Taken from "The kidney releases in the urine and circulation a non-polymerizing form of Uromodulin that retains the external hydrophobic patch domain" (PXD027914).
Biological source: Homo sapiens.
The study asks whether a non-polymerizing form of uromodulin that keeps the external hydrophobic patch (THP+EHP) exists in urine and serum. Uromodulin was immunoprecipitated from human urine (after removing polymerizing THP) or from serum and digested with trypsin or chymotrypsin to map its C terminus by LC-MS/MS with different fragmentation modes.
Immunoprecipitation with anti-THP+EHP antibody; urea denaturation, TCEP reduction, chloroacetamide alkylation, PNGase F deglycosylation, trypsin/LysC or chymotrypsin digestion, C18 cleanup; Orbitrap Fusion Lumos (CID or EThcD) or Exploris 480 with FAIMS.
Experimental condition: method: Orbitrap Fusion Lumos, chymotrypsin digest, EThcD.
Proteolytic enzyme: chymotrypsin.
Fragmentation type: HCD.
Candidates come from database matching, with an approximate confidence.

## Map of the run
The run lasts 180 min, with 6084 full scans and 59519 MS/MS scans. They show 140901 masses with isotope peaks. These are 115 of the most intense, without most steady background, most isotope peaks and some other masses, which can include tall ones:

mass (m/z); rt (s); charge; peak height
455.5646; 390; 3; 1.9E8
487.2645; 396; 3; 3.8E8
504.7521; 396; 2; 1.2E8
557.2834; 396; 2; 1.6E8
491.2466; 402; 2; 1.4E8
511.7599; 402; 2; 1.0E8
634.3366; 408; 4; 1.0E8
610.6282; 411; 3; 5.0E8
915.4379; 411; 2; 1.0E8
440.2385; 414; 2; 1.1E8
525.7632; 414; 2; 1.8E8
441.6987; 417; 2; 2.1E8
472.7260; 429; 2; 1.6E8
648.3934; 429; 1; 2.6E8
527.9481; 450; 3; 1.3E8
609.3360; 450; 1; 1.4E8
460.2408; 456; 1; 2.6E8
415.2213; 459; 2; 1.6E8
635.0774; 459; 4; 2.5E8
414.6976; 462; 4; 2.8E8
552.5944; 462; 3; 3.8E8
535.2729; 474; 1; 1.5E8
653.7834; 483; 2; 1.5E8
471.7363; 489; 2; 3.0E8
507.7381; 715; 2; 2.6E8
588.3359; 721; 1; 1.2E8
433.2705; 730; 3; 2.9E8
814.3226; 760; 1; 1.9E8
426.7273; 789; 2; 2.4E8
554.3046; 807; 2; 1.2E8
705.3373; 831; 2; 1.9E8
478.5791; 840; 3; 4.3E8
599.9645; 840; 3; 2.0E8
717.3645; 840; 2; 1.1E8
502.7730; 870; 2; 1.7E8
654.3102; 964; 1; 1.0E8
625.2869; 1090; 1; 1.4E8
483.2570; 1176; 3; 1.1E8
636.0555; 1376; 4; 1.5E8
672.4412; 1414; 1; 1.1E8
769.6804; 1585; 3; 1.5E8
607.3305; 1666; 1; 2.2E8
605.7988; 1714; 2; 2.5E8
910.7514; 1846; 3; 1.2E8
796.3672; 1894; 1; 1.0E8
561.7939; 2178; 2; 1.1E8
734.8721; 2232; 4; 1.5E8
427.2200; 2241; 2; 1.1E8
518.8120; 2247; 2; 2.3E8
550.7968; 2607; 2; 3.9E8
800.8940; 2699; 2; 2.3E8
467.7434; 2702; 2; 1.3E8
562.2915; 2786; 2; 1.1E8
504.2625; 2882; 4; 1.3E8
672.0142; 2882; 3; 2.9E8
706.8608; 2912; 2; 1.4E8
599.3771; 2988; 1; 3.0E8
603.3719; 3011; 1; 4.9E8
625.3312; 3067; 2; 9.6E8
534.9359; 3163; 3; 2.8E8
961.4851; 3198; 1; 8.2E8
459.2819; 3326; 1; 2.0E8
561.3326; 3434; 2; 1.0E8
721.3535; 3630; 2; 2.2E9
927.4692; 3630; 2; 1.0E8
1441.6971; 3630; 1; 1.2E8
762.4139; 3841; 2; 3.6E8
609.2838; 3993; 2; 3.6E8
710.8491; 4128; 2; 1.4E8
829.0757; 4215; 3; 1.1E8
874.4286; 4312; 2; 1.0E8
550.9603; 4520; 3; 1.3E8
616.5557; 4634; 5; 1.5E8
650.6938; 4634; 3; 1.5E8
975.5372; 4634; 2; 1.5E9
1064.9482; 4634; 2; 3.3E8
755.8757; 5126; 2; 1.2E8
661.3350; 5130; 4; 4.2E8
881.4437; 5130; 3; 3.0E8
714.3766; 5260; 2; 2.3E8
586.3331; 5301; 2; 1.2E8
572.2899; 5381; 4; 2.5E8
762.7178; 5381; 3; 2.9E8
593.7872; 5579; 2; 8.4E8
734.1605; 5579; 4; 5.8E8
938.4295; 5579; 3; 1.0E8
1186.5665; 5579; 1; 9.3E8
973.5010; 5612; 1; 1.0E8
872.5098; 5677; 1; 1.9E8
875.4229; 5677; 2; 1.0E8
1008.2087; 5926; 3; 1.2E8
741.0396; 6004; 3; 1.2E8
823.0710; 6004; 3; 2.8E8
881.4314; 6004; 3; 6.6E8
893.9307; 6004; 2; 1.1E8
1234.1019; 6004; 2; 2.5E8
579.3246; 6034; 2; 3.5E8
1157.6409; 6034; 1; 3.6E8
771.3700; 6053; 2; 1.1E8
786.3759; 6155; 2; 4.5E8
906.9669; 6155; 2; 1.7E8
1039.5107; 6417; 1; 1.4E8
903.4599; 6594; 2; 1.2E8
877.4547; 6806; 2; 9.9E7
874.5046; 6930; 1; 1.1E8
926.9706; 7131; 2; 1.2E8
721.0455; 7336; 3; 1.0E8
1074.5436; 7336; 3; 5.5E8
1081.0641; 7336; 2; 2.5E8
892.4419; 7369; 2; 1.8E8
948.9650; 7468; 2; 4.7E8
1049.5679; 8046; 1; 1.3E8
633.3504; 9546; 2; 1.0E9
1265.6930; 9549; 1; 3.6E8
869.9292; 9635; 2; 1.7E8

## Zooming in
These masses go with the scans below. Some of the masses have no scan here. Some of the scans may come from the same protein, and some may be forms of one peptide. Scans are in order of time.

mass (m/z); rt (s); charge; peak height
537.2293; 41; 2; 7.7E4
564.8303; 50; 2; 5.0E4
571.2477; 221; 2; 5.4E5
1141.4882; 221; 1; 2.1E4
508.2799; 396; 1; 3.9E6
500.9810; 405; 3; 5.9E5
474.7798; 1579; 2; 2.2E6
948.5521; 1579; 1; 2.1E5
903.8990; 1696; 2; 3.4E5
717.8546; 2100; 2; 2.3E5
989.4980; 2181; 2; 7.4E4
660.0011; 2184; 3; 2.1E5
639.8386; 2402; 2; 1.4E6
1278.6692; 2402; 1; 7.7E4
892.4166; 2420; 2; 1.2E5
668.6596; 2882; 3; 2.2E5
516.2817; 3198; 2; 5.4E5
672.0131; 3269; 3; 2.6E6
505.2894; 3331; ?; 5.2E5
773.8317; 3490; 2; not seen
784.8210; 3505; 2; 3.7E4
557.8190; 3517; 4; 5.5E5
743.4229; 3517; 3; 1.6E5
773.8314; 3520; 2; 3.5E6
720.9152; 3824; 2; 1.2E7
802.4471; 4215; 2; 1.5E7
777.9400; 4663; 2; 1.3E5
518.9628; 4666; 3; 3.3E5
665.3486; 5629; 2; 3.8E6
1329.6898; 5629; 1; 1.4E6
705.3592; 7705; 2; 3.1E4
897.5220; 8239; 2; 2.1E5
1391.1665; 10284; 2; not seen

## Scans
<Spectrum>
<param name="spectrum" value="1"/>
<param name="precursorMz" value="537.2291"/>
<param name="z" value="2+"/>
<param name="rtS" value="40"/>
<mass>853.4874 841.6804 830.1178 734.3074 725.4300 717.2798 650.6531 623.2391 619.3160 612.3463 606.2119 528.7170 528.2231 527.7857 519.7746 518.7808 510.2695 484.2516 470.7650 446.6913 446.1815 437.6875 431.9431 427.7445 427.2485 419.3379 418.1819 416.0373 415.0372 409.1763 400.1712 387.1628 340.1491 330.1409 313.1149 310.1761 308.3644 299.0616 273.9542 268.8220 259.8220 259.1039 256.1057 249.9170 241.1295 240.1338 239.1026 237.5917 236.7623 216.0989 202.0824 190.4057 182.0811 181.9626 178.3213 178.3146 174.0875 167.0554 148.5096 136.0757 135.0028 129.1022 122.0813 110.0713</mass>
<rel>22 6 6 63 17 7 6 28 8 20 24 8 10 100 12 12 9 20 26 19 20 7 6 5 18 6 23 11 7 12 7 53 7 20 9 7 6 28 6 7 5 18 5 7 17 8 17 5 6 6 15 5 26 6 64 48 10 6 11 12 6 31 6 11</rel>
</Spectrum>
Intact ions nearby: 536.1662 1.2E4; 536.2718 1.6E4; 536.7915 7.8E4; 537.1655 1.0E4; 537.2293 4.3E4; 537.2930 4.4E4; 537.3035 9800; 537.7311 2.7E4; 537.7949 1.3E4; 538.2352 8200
Possible identities:
  RC(+57.02)EC(+57.02)KTGY, 0.99
From: Fibulin-1 (FBLN1, P23142)
Fragment ions: 734.3074 b5, 182.0811 y1, 606.2119 b4, 418.1819 b6 2+, 446.1815 b3, 446.6913 b7 2+, 239.1026 y2, 409.1763 b6-H2O 2+, 136.0757 imm(Y), 528.2231 parent-H2O 2+, 528.7170 parent-NH3 2+, 437.6875 b7-H2O 2+, 717.2798 b5-NH3, 340.1491 y3

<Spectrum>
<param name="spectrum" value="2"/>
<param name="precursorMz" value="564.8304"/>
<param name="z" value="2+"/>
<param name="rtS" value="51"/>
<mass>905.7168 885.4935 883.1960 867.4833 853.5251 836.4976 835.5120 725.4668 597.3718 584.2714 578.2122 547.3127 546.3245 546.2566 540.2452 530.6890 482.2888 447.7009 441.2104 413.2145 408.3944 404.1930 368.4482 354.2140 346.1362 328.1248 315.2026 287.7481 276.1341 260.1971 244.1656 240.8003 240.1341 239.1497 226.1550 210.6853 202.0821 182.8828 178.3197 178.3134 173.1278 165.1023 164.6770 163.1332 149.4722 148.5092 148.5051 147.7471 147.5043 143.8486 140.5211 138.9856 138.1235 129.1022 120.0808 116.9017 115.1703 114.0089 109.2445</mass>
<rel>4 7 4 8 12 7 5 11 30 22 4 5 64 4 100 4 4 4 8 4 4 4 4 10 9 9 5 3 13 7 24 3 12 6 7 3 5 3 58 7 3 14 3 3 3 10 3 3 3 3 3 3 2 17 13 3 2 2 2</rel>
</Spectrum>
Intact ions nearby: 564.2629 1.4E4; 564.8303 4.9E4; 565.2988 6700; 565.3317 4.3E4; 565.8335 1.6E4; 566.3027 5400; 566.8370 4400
Possible identities:
  FQQKPGKAPK, 0.99
From: Immunoglobulin kappa variable 1-16 (IGKV1-16, P04430)
Fragment ions: 597.3718 y6, 244.1656 y2, 129.1022 y1-H2O, 276.1341 b2, 120.0808 imm(F), 853.5251 y8, 725.4668 y7, 354.2140 internal-QKP, 867.4833 b8-H2O, 836.4976 y8-NH3, 885.4935 b8, 226.1550 y2-H2O, 315.2026 y3, 404.1930 b3

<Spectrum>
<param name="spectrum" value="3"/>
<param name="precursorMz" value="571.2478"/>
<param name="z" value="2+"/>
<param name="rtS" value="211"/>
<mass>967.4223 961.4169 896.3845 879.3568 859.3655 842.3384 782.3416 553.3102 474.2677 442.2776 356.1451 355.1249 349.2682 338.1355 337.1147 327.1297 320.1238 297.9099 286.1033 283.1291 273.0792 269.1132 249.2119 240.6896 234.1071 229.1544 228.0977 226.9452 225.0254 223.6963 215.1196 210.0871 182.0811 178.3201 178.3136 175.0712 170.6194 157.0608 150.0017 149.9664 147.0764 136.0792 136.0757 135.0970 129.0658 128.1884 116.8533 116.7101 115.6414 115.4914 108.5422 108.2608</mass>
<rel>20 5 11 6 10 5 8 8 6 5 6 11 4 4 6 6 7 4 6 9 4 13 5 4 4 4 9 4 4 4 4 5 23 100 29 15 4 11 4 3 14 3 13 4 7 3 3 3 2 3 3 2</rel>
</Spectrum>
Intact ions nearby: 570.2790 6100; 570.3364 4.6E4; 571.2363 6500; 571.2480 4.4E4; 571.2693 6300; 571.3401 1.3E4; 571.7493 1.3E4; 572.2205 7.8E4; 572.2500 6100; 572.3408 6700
Possible identities:
  SSANNRDNTY, 0.99
From: Fibrinogen alpha chain (FGA, P02671)
Fragment ions: 182.0811 y1, 967.4223 y8, 175.0712 b2, 147.0764 a2, 136.0757 imm(Y), 896.3845 y7, 157.0608 b2-H2O, 859.3655 b8, 283.1291 y2, 228.0977 b3-H2O, 782.3416 y6, 879.3568 y7-NH3, 842.3384 b8-NH3

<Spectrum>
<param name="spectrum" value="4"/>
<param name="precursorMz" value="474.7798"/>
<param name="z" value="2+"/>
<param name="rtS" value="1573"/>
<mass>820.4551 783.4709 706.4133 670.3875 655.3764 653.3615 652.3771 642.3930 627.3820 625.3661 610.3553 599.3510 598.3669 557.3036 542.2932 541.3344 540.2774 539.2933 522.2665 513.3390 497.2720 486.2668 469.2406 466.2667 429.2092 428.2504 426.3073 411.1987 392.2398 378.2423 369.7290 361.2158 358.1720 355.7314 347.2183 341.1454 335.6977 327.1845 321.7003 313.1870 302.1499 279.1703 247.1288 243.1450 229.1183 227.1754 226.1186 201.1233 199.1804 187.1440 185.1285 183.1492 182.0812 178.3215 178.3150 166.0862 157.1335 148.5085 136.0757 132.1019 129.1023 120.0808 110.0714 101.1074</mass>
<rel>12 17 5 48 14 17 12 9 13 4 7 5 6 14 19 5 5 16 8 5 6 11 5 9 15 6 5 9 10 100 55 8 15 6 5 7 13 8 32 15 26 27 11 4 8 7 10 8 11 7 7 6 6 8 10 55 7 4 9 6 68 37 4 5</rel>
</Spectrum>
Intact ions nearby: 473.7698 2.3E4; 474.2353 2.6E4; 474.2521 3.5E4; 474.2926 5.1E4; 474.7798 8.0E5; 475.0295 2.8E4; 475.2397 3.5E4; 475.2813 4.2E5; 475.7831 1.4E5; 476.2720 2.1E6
Possible identities:
  KNLNTVFL, 0.90
From: Isoform 2 of Dynein axonemal heavy chain 9 (DNAH9, Q9NYC9-2) (or a close relative)
Fragment ions: 378.2423 y3, 670.3875 b6, 120.0808 imm(F), 279.1703 y2, 653.3615 b6-NH3, 335.6977 b6 2+, 652.3771 b6-H2O, 820.4551 y7, 226.1186 b2-NH3, 466.2667 parent-NH3 2+, 642.3930 a6, 327.1845 b6-NH3 2+, 428.2504 internal-LNTV, 132.1019 y1, 101.1074 a1, 706.4133 y6, 243.1450 b2

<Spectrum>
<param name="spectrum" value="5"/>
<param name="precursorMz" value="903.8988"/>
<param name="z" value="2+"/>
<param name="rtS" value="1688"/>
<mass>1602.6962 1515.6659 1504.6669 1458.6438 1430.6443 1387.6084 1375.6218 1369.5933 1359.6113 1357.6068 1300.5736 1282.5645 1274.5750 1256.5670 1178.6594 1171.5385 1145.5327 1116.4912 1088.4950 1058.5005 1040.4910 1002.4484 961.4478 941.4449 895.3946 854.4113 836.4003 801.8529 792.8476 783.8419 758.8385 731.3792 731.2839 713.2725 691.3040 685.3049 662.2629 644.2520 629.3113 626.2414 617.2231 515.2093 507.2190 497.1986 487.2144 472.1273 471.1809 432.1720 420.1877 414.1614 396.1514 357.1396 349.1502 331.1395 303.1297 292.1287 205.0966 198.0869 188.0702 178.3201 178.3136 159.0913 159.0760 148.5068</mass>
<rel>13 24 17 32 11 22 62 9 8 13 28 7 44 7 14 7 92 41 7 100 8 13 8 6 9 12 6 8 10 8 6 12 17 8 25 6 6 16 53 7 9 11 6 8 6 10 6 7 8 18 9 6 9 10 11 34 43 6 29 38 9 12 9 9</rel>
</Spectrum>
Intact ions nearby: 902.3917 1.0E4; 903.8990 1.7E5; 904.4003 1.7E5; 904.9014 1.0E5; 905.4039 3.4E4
Possible identities:
  GTGSETESPRNPSSAGSW, 0.99
From: Fibrinogen alpha chain (FGA, P02671)
Fragment ions: 1058.5005 y10, 1145.5327 y11, 1375.6218 y13, 1274.5750 y12, 205.0966 y1, 1116.4912 b11, 292.1287 y2, 1458.6438 b15, 1300.5736 b13, 691.3040 y7, 1515.6659 b16, 1387.6084 b14, 414.1614 b5-H2O, 731.2839 b8-H2O, 1504.6669 y14, 644.2520 b7-H2O, 1357.6068 y13-H2O, 1002.4484 b10, 1602.6962 b17, 159.0913 imm(W), 303.1297 b4, 515.2093 b6-H2O, 1430.6443 a15, 331.1395 y3-H2O, 792.8476 b17-H2O 2+, 349.1502 y3, 1369.5933 b14-H2O, 159.0760 b2, 420.1877 y4, 1040.4910 y10-H2O, 801.8529 b17 2+, 961.4478 y9, 1359.6113 a14, 1088.4950 a11, 1256.5670 y12-H2O, 432.1720 b5, 1282.5645 b13-H2O, 507.2190 y5, 198.0869 b3-H2O, 487.2144 internal-PSSAGS, 662.2629 b7, 685.3049 b14-H2O 2+

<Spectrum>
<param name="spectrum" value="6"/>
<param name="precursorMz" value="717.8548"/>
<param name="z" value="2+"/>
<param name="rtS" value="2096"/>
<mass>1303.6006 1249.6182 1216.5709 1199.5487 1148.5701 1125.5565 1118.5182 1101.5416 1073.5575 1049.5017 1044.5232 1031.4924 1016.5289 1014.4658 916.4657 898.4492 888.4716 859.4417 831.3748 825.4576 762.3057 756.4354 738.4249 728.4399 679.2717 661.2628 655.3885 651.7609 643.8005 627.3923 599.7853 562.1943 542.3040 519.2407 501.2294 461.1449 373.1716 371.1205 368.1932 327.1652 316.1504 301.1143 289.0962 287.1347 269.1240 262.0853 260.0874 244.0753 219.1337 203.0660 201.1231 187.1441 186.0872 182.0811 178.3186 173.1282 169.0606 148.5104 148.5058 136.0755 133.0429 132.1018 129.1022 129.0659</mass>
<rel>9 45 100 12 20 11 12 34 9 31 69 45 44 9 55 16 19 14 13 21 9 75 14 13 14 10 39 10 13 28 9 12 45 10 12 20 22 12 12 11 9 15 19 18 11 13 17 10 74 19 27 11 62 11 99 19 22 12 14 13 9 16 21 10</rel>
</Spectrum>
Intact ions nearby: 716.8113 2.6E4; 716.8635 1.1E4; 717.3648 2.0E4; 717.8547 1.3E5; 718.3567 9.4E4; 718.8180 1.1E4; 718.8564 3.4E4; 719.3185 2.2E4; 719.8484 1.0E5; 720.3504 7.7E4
Possible identities:
  GQTVRITC(+57.02)QGDSL, 0.99
From: Immunoglobulin lambda variable 3-19 (IGLV3-19, P01714)
Fragment ions: 1216.5709 b11, 756.4354 b7, 219.1337 y2, 1044.5232 b9, 186.0872 b2, 916.4657 b8, 1249.6182 y11, 1031.4924 y9-H2O, 542.3040 b5, 1016.5289 a9, 655.3885 b6, 1101.5416 b10, 1049.5017 y9, 627.3923 a6, 201.1231 y2-H2O, 169.0606 b2-NH3, 373.1716 y4-H2O, 1148.5701 y10, 461.1449 internal-C(+57.02)QGD, 289.0962 internal-C(+57.02)Q, 203.0660 internal-DS, 888.4716 a8, 287.1347 b3, 260.0874 internal-GDS, 898.4492 b8-H2O, 132.1018 y1, 301.1143 internal-QGD, 679.2717 y6, 738.4249 b7-H2O, 262.0853 internal-TC(+57.02), 728.4399 a7, 368.1932 b4-H2O, 1199.5487 b11-NH3, 501.2294 y5-H2O, 269.1240 b3-H2O, 519.2407 y5, 244.0753 internal-TC(+57.02)-H2O, 661.2628 y6-H2O, 1303.6006 b12, 599.7853 b11-H2O 2+, 1073.5575 a10, 133.0429 imm(C(cam)), 762.3057 y7-H2O, 316.1504 y3-H2O

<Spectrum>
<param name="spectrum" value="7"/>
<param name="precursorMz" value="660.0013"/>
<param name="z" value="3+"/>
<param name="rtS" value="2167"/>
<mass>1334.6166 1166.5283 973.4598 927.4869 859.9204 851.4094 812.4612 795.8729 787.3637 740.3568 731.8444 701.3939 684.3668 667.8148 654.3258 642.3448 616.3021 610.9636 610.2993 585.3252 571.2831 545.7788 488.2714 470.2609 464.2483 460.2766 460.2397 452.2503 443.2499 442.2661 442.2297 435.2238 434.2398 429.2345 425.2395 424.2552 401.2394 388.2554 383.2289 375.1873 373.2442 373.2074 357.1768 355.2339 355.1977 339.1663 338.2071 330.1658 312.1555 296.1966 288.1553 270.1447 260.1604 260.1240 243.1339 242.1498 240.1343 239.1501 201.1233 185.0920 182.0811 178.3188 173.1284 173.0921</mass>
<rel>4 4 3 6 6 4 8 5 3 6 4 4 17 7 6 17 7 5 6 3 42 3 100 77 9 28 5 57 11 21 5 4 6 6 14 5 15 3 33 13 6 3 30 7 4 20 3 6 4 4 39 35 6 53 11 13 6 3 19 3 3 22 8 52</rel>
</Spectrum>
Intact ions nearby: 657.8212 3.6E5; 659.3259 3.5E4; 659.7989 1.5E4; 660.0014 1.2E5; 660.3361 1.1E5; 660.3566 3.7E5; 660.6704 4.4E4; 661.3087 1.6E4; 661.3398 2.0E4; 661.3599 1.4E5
Possible identities:
  AREVDLKDYEDQQKQL, 0.99
From: Fibrinogen alpha chain (FGA, P02671)
Fragment ions: 571.2831 b5, 684.3668 b6, 242.1498 y2-H2O, 243.1339 y2-NH3, 464.2483 b8 2+, 812.4612 b7, 667.8148 b11 2+, 859.9204 b14 2+, 654.3258 parent-NH3 3+, 927.4869 b8, 610.2993 b10 2+, 260.1604 y2, 795.8729 b13 2+, 1334.6166 b11, 851.4094 b14-NH3 2+, 1166.5283 y9, 731.8444 b12 2+, 388.2554 y3, 545.7788 b9 2+, 787.3637 b13-NH3 2+

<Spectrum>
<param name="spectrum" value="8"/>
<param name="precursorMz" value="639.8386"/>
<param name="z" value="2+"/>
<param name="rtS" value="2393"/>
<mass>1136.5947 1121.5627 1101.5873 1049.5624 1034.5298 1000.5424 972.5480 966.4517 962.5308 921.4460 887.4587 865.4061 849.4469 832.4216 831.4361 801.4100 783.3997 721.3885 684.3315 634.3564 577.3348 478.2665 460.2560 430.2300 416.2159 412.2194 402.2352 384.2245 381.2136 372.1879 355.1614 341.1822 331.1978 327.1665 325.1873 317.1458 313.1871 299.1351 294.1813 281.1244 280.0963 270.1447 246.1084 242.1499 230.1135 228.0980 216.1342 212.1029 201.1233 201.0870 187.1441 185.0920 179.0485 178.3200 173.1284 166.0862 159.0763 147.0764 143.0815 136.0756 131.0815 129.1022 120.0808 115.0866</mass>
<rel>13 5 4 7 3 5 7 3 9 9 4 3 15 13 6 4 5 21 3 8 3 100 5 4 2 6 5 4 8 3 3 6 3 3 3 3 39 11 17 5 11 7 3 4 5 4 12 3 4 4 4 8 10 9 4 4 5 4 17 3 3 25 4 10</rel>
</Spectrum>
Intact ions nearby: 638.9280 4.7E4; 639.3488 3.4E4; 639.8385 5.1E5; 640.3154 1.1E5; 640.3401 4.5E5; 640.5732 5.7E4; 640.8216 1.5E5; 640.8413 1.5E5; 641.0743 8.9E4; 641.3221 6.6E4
Possible identities:
  AASSLQSGVPSKF, 0.99
From: Immunoglobulin kappa variable 1-16 (IGKV1-16, P04430)
Fragment ions: 478.2665 y4, 313.1871 internal-PSK, 721.3885 y7, 143.0815 b2, 294.1813 y2, 849.4469 y8, 832.4216 y8-NH3, 1136.5947 y11, 216.1342 internal-SK, 299.1351 b4-H2O, 115.0866 a2, 962.5308 y9, 381.2136 y3, 634.3564 y6, 185.0920 internal-PS, 1049.5624 y10, 412.2194 b5-H2O, 831.4361 y8-H2O, 341.1822 internal-SGVP, 460.2560 y4-H2O, 402.2352 a5, 159.0763 internal-AS, 783.3997 b9-H2O, 230.1135 b3, 120.0808 imm(F), 801.4100 b9, 242.1499 internal-LQ, 430.2300 b5, 173.1284 internal-SL-CO, 166.0862 y1, 201.1233 internal-SL, 228.0980 internal-ASS-H2O, 246.1084 internal-ASS, 372.1879 internal-QSGV, 317.1458 b4, 212.1029 b3-H2O, 131.0815 internal-AS-CO, 684.3315 b8-H2O, 577.3348 y5, 416.2159 internal-SSLQ

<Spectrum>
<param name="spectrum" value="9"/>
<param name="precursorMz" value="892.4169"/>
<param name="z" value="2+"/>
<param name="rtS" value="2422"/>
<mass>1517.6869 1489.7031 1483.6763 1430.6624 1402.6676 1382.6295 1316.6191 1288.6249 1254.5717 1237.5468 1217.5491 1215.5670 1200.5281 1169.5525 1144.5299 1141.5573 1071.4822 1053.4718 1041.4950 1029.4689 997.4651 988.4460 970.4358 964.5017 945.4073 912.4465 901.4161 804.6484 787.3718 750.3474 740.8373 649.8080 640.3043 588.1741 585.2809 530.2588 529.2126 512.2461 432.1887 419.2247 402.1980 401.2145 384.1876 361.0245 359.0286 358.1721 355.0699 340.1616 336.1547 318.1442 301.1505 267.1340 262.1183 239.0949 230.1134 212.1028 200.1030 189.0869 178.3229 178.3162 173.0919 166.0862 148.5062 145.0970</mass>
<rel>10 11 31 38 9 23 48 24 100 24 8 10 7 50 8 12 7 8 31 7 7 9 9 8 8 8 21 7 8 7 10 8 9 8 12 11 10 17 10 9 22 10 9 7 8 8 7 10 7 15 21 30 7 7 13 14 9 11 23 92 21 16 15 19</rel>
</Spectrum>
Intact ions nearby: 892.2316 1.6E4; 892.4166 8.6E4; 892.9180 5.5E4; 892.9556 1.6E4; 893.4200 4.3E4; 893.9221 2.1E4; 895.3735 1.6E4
Possible identities:
  TAQTQPREEQFNSTF, 0.99
Fragment ions: 1254.5717 y10, 1169.5525 b10, 1316.6191 b11, 1430.6624 b12, 1041.4950 b9, 1483.6763 y12, 267.1340 y2, 1288.6249 a11, 1237.5468 y10-NH3, 1382.6295 y11, 402.1980 b4, 301.1505 b3, 173.0919 b2, 145.0970 a2, 512.2461 b5-H2O, 166.0862 y1, 212.1028 internal-QT-H2O, 230.1134 internal-QT, 1141.5573 a10, 585.2809 b10 2+, 530.2588 b5, 189.0869 internal-ST, 1489.7031 a13, 340.1616 internal-QTQ-H2O, 1517.6869 b13, 200.1030 internal-AQ, 1402.6676 a12, 384.1876 b4-H2O, 640.3043 internal-PREEQ, 787.3718 internal-PREEQF, 358.1721 internal-QTQ, 649.8080 b11-H2O 2+, 912.4465 b8, 262.1183 internal-FN, 336.1547 y3-H2O, 750.3474 b13-H2O 2+

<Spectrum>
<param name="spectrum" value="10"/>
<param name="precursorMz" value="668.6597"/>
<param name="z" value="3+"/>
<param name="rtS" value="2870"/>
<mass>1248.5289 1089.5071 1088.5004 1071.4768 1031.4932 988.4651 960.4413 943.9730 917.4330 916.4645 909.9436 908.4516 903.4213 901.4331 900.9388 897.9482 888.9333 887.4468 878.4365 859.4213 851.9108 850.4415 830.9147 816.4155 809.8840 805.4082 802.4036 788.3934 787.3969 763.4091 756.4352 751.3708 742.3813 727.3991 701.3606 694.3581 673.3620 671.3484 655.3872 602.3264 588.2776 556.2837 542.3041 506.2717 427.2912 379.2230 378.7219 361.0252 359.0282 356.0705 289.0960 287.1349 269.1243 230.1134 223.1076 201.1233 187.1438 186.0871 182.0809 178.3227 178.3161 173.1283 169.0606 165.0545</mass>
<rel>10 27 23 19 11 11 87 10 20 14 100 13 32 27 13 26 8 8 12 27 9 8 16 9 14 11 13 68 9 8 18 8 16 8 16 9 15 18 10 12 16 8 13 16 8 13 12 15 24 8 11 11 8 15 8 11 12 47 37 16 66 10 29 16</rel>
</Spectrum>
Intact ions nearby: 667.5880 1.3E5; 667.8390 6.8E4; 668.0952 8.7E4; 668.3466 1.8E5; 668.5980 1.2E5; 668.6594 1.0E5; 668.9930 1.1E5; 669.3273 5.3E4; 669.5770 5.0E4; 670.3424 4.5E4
Compared with scan 6, this peptide measures about 569.26 Da heavier. The peaks in common include scan 6's b2, b3, b5, b6, b7 and b8. Moved by the same mass: that scan's y1 to 701.3606 (y5 here), y2 to 788.3934 (y6 here), y5 to 1088.5004 (y9 here), y6 to 1248.5289 (y10 here).
Possible identities:
  GQTVRITC(+57.02)QGDSLRSYY, 0.99
From: Immunoglobulin lambda variable 3-19 (IGLV3-19, P01714)
Fragment ions: 909.9436 y15 2+, 960.4413 y8, 788.3934 y6, 186.0871 b2, 182.0809 y1, 903.4213 y7, 169.0606 b2-NH3, 1089.5071 y9 iso1, 859.4213 y14 2+, 901.4331 y15-NH3 2+, 1088.5004 y9, 1071.4768 y9-NH3, 756.4352 b7, 588.2776 y4, 701.3606 y5, 230.1134 internal-QT, 809.8840 y13 2+, 916.4645 b8, 900.9388 y15-H2O 2+, 542.3041 b5, 378.7219 b7 2+, 201.1233 internal-TV, 287.1349 b3, 289.0960 internal-C(+57.02)Q, 173.1283 internal-TV-CO, 1248.5289 y10, 655.3872 b6, 269.1243 b3-H2O

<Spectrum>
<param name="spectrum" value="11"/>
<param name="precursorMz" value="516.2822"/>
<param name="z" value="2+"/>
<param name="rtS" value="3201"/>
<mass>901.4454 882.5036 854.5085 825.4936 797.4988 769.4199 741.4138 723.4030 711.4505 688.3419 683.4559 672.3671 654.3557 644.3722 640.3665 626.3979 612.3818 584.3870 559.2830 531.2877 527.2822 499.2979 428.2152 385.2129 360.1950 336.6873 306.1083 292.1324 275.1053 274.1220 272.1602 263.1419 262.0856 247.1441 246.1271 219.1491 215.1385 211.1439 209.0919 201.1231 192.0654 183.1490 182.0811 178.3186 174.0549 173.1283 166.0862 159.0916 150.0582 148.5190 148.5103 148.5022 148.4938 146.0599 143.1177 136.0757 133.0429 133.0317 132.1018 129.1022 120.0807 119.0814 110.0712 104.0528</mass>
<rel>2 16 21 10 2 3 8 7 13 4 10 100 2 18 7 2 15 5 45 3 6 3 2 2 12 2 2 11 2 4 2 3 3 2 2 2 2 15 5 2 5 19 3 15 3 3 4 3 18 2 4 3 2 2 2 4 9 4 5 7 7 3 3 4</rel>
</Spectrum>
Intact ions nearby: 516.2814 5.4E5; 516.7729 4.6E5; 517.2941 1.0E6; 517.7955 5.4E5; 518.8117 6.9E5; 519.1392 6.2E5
Possible identities:
  RSVSELPIM, 0.99
Fragment ions: 672.3671 b6, 559.2830 b5, 854.5085 a8, 183.1490 internal-LP-CO, 644.3722 a6, 150.0582 y1, 882.5036 b8, 211.1439 internal-LP, 360.1950 y3, 104.0528 imm(M), 531.2877 a5, 263.1419 y2, 769.4199 b7, 336.6873 b6 2+, 385.2129 b7 2+, 654.3557 b6-H2O

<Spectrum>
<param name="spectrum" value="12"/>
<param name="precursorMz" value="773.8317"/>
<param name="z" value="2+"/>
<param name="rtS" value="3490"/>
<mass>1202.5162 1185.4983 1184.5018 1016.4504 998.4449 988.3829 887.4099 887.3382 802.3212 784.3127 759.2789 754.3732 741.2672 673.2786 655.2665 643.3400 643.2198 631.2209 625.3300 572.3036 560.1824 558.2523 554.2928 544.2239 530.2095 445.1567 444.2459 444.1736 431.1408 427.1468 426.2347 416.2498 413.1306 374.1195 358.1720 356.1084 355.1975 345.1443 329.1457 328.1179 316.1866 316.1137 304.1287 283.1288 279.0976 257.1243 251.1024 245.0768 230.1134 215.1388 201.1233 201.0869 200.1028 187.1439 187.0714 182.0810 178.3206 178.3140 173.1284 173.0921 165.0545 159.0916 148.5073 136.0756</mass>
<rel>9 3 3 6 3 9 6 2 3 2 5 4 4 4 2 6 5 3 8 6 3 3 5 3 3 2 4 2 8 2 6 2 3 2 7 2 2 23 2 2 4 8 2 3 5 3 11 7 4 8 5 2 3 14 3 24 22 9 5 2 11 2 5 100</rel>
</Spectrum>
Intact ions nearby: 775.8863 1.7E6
Possible identities:
  TITGAQAEDEADYY, 0.99
From: Immunoglobulin lambda variable 3-19 (IGLV3-19, P01714) (or a close relative)
Fragment ions: 136.0756 imm(Y), 182.0810 y1, 345.1443 y2, 187.1439 a2, 251.1024 internal-DY-CO, 1202.5162 b12, 625.3300 b7-H2O, 431.1408 internal-DEAD, 316.1137 internal-AED, 215.1388 b2, 358.1720 internal-TGAQ, 245.0768 internal-ED, 1016.4504 b10, 643.3400 b7, 887.4099 b9, 426.2347 b5-H2O, 572.3036 b6, 554.2928 b6-H2O, 279.0976 internal-DY, 754.3732 b8-H2O, 444.2459 b5, 230.1134 internal-TGA, 316.1866 b3, 1185.4983 b12-NH3, 200.1028 internal-AQ, 1184.5018 b12-H2O, 187.0714 internal-AD, 257.1243 internal-GAQ, 998.4449 b10-H2O, 355.1975 b4-H2O, 201.0869 internal-AE, 445.1567 internal-AEDE, 416.2498 a5, 374.1195 internal-EDE, 444.1736 internal-QAED, 329.1457 internal-QAE, 173.0921 internal-AE-CO, 356.1084 internal-EDE-H2O

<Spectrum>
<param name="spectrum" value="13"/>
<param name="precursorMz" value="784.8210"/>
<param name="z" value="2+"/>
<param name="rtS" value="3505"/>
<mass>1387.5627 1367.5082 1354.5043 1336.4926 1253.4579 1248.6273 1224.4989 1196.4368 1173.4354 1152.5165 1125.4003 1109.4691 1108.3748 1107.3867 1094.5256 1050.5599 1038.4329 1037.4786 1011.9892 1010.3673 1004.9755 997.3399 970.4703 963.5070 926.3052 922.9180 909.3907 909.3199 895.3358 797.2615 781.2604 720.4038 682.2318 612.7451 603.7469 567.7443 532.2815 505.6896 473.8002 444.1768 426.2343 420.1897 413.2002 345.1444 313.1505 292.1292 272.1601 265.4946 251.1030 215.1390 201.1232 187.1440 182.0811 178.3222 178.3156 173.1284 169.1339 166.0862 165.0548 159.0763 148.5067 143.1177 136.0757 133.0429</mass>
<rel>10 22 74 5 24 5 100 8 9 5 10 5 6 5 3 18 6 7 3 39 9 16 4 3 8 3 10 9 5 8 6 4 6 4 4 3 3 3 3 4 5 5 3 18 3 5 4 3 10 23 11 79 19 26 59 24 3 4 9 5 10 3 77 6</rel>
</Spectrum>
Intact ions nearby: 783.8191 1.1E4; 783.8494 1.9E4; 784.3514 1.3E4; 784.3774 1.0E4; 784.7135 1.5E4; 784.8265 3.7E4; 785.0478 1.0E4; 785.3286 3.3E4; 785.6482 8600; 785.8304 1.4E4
Against scan 12, this peptide measures about 21.98 Da heavier. Shared peaks include scan 12's b2, y1 and y2. Moved by the same mass: that scan's b10 to 1038.4329, b12 to 1224.4989.
Possible identities:
  TITGAQAEDEADYY and a sodium ion in place of a proton (+21.982 Da), position not fixed by the fragments, 0.90
From: Immunoglobulin lambda variable 3-19 (IGLV3-19, P01714) (or a close relative)
Fragment ions: 1224.4989 b12, 187.1440 a2, 136.0757 imm(Y), 1354.5043 y12, 1253.4579 y11, 215.1390 b2, 182.0811 y1, 345.1444 y2, 997.3399 y8, 1125.4003 y9, 1387.5627 b13, 926.3052 y7, 797.2615 y6, 1196.4368 y10, 1038.4329 b10, 1108.3748 y9-NH3, 682.2318 y5, 426.2343 b5-H2O, 1336.4926 y12-H2O, 1109.4691 b11, 159.0763 internal-TG, 1107.3867 y9-H2O, 272.1601 internal-ITG

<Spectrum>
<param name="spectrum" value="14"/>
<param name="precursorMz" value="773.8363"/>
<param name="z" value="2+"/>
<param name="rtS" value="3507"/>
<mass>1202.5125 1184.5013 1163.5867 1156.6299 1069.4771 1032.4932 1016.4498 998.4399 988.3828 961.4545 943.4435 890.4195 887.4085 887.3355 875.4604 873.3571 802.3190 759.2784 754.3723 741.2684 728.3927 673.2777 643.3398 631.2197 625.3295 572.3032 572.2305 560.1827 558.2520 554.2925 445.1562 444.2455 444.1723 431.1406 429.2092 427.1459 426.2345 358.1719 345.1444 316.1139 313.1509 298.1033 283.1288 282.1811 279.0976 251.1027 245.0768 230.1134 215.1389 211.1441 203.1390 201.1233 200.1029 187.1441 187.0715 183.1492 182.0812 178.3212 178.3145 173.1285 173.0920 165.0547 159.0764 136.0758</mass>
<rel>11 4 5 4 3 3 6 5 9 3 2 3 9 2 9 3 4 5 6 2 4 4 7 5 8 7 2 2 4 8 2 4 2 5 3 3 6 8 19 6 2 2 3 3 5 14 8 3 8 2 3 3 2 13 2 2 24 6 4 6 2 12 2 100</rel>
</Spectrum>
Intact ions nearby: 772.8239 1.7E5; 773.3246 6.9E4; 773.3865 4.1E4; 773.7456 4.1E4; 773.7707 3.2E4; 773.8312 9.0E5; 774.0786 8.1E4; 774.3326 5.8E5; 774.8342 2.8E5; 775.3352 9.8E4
Same precursor as scan 12 and at about the same time. Recurring here: scan 12's b5, b6, b7, b9, b10, b12, y1 and y2.
Possible identities:
  TITGAQAEDEADYY, 0.90
From: Immunoglobulin lambda variable 3-19 (IGLV3-19, P01714) (or a close relative)
Fragment ions: 136.0758 imm(Y), 182.0812 y1, 345.1444 y2, 251.1027 internal-DY-CO, 187.1441 a2, 1202.5125 b12, 887.4085 b9, 554.2925 b6-H2O, 358.1719 internal-TGAQ, 215.1389 b2, 245.0768 internal-ED, 625.3295 b7-H2O, 572.3032 b6, 643.3398 b7, 426.2345 b5-H2O, 316.1139 internal-AED, 754.3723 b8-H2O, 1016.4498 b10, 431.1406 internal-DEAD, 279.0976 internal-DY, 998.4399 b10-H2O, 444.2455 b5, 1184.5013 b12-H2O, 230.1134 internal-TGA, 1069.4771 b11-H2O, 444.1723 internal-QAED, 187.0715 internal-AD, 200.1029 internal-AQ, 298.1033 internal-AED-H2O, 159.0764 internal-TG, 445.1562 internal-AEDE

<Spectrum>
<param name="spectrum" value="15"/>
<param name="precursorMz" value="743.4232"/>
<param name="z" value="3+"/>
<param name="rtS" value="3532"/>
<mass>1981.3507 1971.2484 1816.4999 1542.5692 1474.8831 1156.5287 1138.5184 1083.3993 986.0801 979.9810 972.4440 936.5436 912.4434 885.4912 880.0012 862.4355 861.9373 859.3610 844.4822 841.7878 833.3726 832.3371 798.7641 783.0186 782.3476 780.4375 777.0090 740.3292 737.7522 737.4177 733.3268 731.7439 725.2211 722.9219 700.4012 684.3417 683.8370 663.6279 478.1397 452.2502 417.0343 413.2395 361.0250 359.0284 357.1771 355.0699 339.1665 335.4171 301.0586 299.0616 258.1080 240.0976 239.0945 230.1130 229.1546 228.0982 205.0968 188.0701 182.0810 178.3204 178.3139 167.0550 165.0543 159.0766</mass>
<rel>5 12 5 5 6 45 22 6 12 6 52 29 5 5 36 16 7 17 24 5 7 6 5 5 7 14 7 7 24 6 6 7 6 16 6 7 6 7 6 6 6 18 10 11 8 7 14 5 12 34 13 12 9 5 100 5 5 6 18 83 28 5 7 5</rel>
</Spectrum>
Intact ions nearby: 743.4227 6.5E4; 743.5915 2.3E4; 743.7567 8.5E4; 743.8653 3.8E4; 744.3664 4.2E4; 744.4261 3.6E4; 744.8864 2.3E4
Possible identities:
  EQVIAKDLLPSRDRQHLPL, 0.90
From: Fibrinogen alpha chain (FGA, P02671)
Fragment ions: 229.1546 y2, 880.0012 y15 2+, 936.5436 y16 2+, 844.4822 y14 2+, 737.7522 parent-NH3 3+, 722.9219 y12 2+, 780.4375 y13 2+, 339.1665 b3-H2O, 258.1080 b2, 986.0801 y17 2+, 240.0976 b2-H2O, 357.1771 b3, 737.4177 parent-H2O 3+, 452.2502 b4-H2O, 230.1130 a2

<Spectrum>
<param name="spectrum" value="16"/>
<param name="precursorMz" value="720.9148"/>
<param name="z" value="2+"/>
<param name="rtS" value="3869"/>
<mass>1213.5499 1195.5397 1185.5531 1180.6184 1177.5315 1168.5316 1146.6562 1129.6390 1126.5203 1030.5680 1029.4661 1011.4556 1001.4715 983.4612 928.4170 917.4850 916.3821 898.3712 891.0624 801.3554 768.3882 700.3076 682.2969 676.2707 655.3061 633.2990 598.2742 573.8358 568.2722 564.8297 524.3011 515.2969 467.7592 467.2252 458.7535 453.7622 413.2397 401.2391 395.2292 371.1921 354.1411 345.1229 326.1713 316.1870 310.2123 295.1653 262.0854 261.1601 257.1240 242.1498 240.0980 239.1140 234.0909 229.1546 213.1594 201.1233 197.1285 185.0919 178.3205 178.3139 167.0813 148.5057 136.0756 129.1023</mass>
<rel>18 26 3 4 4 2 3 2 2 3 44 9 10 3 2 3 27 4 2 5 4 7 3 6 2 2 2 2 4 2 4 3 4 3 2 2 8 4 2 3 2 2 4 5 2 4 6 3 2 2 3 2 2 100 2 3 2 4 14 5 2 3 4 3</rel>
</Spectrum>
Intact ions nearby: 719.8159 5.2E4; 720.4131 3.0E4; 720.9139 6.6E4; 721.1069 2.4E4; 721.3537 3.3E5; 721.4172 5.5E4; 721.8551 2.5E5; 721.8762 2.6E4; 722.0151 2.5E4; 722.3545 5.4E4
Possible identities:
  QQKPGQAPVLVIY, 0.90
From: Immunoglobulin lambda variable 3-19 (IGLV3-19, P01714) (or a close relative)
Fragment ions: 136.0756 imm(Y), 467.7592 b9 2+, 524.3011 b10 2+, 295.1653 y2, 1146.6562 b11, 1030.5680 b10-NH3, 917.4850 b9-NH3, 515.2969 b10-H2O 2+, 240.0980 b2-NH3, 239.1140 b2-H2O, 564.8297 b11-H2O 2+, 1129.6390 b11-NH3, 257.1240 b2, 458.7535 b9-H2O 2+, 573.8358 b11 2+

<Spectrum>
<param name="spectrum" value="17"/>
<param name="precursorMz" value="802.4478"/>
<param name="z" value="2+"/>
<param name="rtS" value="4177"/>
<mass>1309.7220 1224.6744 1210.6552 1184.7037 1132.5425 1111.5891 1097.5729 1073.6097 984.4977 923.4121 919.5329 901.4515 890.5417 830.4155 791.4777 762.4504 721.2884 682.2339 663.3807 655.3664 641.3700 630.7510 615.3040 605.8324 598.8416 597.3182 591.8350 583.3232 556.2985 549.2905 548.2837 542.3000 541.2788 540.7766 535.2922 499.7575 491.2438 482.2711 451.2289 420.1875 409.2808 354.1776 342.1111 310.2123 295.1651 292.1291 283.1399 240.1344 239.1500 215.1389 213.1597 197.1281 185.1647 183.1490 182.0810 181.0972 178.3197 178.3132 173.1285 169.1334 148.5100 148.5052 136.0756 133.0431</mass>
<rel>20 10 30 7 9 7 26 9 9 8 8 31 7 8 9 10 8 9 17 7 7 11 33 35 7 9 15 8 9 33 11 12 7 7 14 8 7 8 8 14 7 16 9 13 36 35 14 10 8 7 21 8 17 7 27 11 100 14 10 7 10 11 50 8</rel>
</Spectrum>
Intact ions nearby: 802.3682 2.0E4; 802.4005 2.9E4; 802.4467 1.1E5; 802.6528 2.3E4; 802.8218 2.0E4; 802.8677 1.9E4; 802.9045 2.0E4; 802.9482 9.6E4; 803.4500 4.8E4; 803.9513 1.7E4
Against scan 16, this peptide measures about 163.07 Da heavier. Shared peaks include that scan's y2. Shifted by that mass, divided by the ion's charge: scan 16's b2 to 420.1875 (b3 here), b9 2+ to 549.2905 (b10 2+ here), b10 2+ to 605.8324 (b11 2+ here), b11 to 1309.7220 (b12 here), b11 2+ to 655.3664 (b12 2+ here).
Possible identities:
  YQQKPGQAPVLVIY, 0.99
From: Immunoglobulin lambda variable 3-19 (IGLV3-19, P01714) (or a close relative)
Fragment ions: 136.0756 imm(Y), 295.1651 y2, 605.8324 b11 2+, 292.1291 b2, 549.2905 b10 2+, 901.4515 b8, 1210.6552 b11, 182.0810 y1, 1097.5729 b10, 213.1597 internal-VL, 1309.7220 b12, 185.1647 internal-VL-CO, 354.1776 internal-PGQA, 420.1875 b3, 283.1399 internal-PGQ, 310.2123 internal-PVL, 548.2837 b4, 597.3182 b11-NH3 2+, 451.2289 b8 2+, 830.4155 b7, 499.7575 b9 2+, 197.1281 internal-PV, 482.2711 internal-QQKP, 541.2788 b10-NH3 2+ iso1, 540.7766 b10-NH3 2+, 1184.7037 y11, 491.2438 b9-NH3 2+, 409.2808 internal-PVLV, 655.3664 b12 2+, 169.1334 internal-PV-CO

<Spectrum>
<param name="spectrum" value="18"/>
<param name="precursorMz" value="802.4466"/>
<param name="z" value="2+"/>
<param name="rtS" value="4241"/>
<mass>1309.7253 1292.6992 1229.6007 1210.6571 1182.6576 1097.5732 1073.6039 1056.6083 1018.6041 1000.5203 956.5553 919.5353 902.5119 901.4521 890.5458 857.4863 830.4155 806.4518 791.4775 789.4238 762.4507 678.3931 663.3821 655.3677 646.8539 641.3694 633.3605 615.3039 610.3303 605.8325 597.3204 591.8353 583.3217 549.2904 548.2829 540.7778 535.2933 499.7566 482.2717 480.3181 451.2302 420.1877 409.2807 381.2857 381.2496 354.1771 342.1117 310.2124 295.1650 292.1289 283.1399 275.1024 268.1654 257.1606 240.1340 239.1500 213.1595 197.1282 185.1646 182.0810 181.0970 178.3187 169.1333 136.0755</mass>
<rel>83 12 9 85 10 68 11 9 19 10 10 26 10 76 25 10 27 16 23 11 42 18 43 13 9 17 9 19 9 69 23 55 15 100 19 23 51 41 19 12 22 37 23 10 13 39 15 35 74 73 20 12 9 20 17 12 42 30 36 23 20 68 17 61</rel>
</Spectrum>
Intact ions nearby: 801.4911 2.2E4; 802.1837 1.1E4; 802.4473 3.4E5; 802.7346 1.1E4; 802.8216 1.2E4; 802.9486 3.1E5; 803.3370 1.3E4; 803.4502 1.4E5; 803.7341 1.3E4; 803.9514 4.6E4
The same precursor as scan 17. Shared peaks include scan 17's b10, b10 2+, b11, b11 2+, b12, b12 2+, y1 and y2.
Possible identities:
  YQQKPGQAPVLVIY, 0.99
From: Immunoglobulin lambda variable 3-19 (IGLV3-19, P01714) (or a close relative)
Fragment ions: 549.2904 b10 2+, 1210.6571 b11, 1309.7253 b12, 901.4521 b8, 295.1650 y2, 292.1289 b2, 605.8325 b11 2+, 1097.5732 b10, 136.0755 imm(Y), 213.1595 internal-VL, 499.7566 b9 2+, 354.1771 internal-PGQA, 420.1877 b3, 185.1646 internal-VL-CO, 310.2124 internal-PVL, 197.1282 internal-PV, 830.4155 b7, 182.0810 y1, 409.2807 internal-PVLV, 540.7778 b10-NH3 2+, 597.3204 b11-NH3 2+, 451.2302 b8 2+, 257.1606 internal-QK, 283.1399 internal-PGQ, 482.2717 internal-QQKP, 548.2829 b4, 169.1333 internal-PV-CO, 655.3677 b12 2+, 381.2496 internal-APVL, 275.1024 b2-NH3, 1292.6992 b12-NH3, 1182.6576 a11, 268.1654 internal-APV, 1056.6083 y10, 646.8539 b12-NH3 2+

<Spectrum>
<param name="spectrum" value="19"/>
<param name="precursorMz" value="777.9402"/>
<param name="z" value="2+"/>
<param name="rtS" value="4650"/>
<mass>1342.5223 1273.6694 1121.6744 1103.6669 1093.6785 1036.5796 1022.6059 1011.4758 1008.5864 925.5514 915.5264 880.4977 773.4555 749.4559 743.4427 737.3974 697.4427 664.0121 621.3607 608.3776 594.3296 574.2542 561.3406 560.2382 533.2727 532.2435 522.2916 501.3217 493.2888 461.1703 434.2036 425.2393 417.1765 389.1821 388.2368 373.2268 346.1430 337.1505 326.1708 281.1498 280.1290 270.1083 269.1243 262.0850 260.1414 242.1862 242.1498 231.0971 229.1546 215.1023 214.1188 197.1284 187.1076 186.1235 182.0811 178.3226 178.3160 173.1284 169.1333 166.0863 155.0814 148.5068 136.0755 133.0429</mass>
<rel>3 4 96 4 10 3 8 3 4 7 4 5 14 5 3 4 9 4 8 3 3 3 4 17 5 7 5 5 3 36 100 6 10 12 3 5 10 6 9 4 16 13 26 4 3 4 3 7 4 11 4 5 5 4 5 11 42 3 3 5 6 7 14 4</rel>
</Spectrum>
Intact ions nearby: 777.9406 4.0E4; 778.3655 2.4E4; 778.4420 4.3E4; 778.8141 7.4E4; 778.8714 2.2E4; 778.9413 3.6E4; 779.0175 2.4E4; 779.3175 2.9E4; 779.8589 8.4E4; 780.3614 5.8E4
Possible identities:
  IKMKPVPDLVPGNF, 0.99
From: Fibrinogen alpha chain (FGA, P02671)
Fragment ions: 434.2036 y4, 1121.6744 b10, 269.1243 internal-PGN, 280.1290 y2, 1093.6785 a10, 417.1765 y4-NH3, 326.1708 internal-PDL, 697.4427 b6, 621.3607 internal-PVPDLV, 1022.6059 b9, 337.1505 y3, 425.2393 internal-VPDL, 155.0814 internal-PG, 373.2268 b3, 197.1284 internal-PV, 522.2916 internal-PVPDL, 533.2727 y5, 166.0863 y1, 501.3217 b4, 1103.6669 b10-H2O, 242.1862 b2, 561.3406 b10 2+, 169.1333 internal-PV-CO, 260.1414 internal-KM, 388.2368 internal-KMK

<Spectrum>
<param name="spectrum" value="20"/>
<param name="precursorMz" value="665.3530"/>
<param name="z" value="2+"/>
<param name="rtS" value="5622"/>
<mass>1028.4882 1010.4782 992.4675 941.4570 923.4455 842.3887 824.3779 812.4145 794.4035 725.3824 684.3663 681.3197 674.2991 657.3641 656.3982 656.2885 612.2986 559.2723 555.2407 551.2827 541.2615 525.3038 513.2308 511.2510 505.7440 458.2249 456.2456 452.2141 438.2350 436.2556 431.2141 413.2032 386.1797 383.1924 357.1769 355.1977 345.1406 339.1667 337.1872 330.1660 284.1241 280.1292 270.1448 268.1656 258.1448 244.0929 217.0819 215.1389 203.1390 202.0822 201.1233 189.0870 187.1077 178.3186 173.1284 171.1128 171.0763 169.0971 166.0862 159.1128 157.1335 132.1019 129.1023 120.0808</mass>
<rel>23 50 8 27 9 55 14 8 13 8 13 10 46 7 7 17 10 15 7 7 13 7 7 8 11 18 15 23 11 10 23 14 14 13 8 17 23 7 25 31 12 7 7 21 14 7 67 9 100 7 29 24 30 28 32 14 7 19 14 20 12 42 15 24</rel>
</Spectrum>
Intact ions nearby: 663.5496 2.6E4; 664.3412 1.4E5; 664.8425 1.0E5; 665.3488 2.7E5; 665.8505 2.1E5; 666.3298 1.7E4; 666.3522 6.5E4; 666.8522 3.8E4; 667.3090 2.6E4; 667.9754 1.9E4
Possible identities:
  SELTQDPAVSVAL, 0.90
From: Immunoglobulin lambda variable 3-19 (IGLV3-19, P01714)
Fragment ions: 203.1390 y2, 217.0819 b2, 842.3887 b8, 1010.4782 b10-H2O, 674.2991 b6, 132.1019 y1, 330.1660 b3, 187.1077 internal-VS, 941.4570 b9, 189.0870 a2, 1028.4882 b10, 431.2141 b4, 345.1406 internal-TQD, 268.1656 internal-PAV, 159.1128 internal-VS-CO, 169.0971 internal-PA, 458.2249 internal-LTQD, 656.2885 b6-H2O, 355.1977 internal-PAVS, 559.2723 b5, 413.2032 b4-H2O, 171.1128 internal-AV, 824.3779 b8-H2O, 258.1448 internal-AVS, 383.1924 internal-DPAV, 541.2615 b5-H2O, 284.1241 internal-DPA, 923.4455 b9-H2O, 215.1389 internal-LT, 656.3982 y7, 525.3038 internal-PAVSVA, 244.0929 internal-QD

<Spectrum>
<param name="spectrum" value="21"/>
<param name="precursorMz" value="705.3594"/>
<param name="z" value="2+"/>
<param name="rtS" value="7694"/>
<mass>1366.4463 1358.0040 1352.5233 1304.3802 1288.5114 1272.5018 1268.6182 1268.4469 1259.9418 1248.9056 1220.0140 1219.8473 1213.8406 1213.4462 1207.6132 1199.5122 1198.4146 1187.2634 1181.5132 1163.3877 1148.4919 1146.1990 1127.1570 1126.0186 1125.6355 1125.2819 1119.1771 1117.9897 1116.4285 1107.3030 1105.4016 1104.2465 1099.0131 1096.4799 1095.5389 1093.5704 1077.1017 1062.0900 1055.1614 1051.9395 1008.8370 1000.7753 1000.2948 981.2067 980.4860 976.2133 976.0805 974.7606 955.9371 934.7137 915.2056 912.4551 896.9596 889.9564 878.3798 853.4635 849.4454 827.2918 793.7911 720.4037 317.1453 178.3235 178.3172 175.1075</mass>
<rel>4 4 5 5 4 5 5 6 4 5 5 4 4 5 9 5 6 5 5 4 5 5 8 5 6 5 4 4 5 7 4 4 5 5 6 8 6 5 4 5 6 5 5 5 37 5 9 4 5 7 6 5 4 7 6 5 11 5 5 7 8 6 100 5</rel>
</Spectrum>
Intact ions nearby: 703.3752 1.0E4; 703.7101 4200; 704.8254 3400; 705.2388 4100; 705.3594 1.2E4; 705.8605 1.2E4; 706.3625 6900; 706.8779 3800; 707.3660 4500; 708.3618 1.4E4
Possible identities:
  TTNIMEILRGDF, 0.90
From: Fibrinogen alpha chain (FGA, P02671)
Fragment ions: 980.4860 y8, 849.4454 y7, 1207.6132 y10, 317.1453 b3, 1093.5704 y9, 720.4037 y6, 175.1075 a2

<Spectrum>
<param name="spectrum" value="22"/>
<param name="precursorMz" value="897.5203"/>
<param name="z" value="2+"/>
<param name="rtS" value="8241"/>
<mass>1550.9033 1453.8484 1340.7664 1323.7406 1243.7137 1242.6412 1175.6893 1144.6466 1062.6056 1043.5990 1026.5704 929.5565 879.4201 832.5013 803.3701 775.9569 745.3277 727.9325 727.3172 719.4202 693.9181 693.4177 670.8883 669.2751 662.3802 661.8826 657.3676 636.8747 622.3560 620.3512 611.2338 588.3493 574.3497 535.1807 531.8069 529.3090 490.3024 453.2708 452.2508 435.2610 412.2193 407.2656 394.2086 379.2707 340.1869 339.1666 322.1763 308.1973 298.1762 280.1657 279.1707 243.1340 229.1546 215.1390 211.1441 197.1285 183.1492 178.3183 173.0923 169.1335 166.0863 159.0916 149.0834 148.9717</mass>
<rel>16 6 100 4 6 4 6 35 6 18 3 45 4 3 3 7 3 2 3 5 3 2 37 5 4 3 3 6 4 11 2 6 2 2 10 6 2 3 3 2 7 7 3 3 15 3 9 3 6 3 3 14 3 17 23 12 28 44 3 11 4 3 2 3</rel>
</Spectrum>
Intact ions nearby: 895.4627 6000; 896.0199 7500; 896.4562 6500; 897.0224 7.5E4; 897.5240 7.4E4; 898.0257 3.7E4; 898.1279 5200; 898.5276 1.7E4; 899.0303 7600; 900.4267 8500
Possible identities:
  EIPLPVTNPIVRNALF at M+1, 0.99
From: Pregnancy zone protein (PZP, P20742)
Fragment ions: 1340.7664 y12, 929.5565 y8, 670.8883 y12 2+, 1144.6466 y10, 183.1492 internal-IP-CO, 211.1441 internal-IP, 1043.5990 y9, 215.1390 a2, 1550.9033 y14, 340.1869 b3, 243.1340 b2, 197.1285 internal-PV, 620.3512 y5, 169.1335 internal-PV-CO, 322.1763 b3-H2O, 775.9569 y14 2+, 407.2656 internal-PLPV, 412.2193 internal-PVTN, 1453.8484 y13, 298.1762 internal-PVT, 1243.7137 y11, 719.4202 y6, 622.3560 y11 2+, 166.0863 y1, 1323.7406 y12-NH3, 662.3802 y12-NH3 2+, 661.8826 y12-H2O 2+, 1026.5704 y9-NH3, 308.1973 internal-PLP, 832.5013 y7, 280.1657 internal-PVT-H2O, 279.1707 y2, 453.2708 b4, 435.2610 b4-H2O

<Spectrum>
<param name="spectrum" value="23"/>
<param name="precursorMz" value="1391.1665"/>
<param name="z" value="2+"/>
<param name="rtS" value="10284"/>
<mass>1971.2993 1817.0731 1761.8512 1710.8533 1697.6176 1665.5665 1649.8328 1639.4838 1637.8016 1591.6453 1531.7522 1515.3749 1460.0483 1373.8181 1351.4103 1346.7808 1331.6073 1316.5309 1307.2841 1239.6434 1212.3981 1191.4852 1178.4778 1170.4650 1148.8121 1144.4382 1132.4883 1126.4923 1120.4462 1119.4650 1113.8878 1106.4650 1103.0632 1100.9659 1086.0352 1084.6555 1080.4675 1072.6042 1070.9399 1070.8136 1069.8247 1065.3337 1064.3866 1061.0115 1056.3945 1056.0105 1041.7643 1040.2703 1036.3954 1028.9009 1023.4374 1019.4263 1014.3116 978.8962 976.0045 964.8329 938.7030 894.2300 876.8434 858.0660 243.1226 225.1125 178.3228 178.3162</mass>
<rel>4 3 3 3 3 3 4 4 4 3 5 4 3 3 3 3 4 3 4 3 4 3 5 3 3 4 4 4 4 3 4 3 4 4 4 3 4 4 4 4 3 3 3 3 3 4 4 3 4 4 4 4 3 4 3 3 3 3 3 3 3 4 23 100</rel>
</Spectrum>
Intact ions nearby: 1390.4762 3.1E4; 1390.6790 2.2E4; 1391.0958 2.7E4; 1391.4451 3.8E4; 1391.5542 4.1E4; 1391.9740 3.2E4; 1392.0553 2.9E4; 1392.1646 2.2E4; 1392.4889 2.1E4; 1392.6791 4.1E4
Possible identities: unknown

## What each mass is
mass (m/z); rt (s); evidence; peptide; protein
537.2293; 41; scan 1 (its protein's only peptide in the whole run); RC(+57.02)EC(+57.02)KTGY; FBLN1 (rests on one peptide)
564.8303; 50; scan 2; FQQKPGKAPK; IGKV1-16
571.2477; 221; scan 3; SSANNRDNTY; FGA
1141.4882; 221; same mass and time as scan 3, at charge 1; SSANNRDNTY; FGA
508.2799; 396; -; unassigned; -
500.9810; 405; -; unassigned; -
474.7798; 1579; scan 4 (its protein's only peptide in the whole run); KNLNTVFL; DNAH9 (or a close relative) (rests on one peptide)
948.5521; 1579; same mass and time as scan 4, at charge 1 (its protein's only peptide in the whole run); KNLNTVFL; DNAH9 (or a close relative) (rests on one peptide)
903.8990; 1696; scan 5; GTGSETESPRNPSSAGSW; FGA
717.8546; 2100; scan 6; GQTVRITC(+57.02)QGDSL; IGLV3-19
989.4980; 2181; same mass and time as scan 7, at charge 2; AREVDLKDYEDQQKQL; FGA
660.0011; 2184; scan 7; AREVDLKDYEDQQKQL; FGA
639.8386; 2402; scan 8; AASSLQSGVPSKF; IGKV1-16
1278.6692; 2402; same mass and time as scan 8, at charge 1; AASSLQSGVPSKF; IGKV1-16
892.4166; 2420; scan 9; TAQTQPREEQFNSTF; -
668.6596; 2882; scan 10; GQTVRITC(+57.02)QGDSLRSYY; IGLV3-19
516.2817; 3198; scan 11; RSVSELPIM; -
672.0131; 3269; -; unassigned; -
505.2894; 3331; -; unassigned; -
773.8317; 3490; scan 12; TITGAQAEDEADYY; IGLV3-19 (or a close relative)
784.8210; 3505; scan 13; TITGAQAEDEADYY and a sodium ion in place of a proton (+21.982 Da), position not fixed by the fragments; IGLV3-19 (or a close relative)
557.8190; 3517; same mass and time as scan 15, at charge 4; EQVIAKDLLPSRDRQHLPL; FGA
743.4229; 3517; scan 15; EQVIAKDLLPSRDRQHLPL; FGA
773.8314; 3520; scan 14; TITGAQAEDEADYY; IGLV3-19 (or a close relative)
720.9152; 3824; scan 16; QQKPGQAPVLVIY; IGLV3-19 (or a close relative)
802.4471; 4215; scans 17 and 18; YQQKPGQAPVLVIY; IGLV3-19 (or a close relative)
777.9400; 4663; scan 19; IKMKPVPDLVPGNF; FGA
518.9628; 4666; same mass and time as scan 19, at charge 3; IKMKPVPDLVPGNF; FGA
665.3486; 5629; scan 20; SELTQDPAVSVAL; IGLV3-19
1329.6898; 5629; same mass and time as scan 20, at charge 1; SELTQDPAVSVAL; IGLV3-19
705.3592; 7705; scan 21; TTNIMEILRGDF; FGA
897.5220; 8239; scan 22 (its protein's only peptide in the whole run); EIPLPVTNPIVRNALF at M+1; PZP (rests on one peptide)
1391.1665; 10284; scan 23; unassigned; -

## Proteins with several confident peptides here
- Scans 2 and 8: 2 peptides of Immunoglobulin kappa variable 1-16 (IGKV1-16, P04430). These scans cover residues 58-67 and 72-84 of its 117 residues.
- Scans 3, 5, 7, 15, 19 and 21: 6 peptides of Fibrinogen alpha chain (FGA, P02671). These scans cover residues 106-127, 189-237 and 278-295 of its 866 residues.
- Scans 6, 10, 12, 13, 14, 16, 17, 18 and 20: 6 peptides of Immunoglobulin lambda variable 3-19 (IGLV3-19, P01714). These scans cover residues 21-50, 54-67 and 92-105 of its 112 residues. 3 of the peptides could also come from a close relative.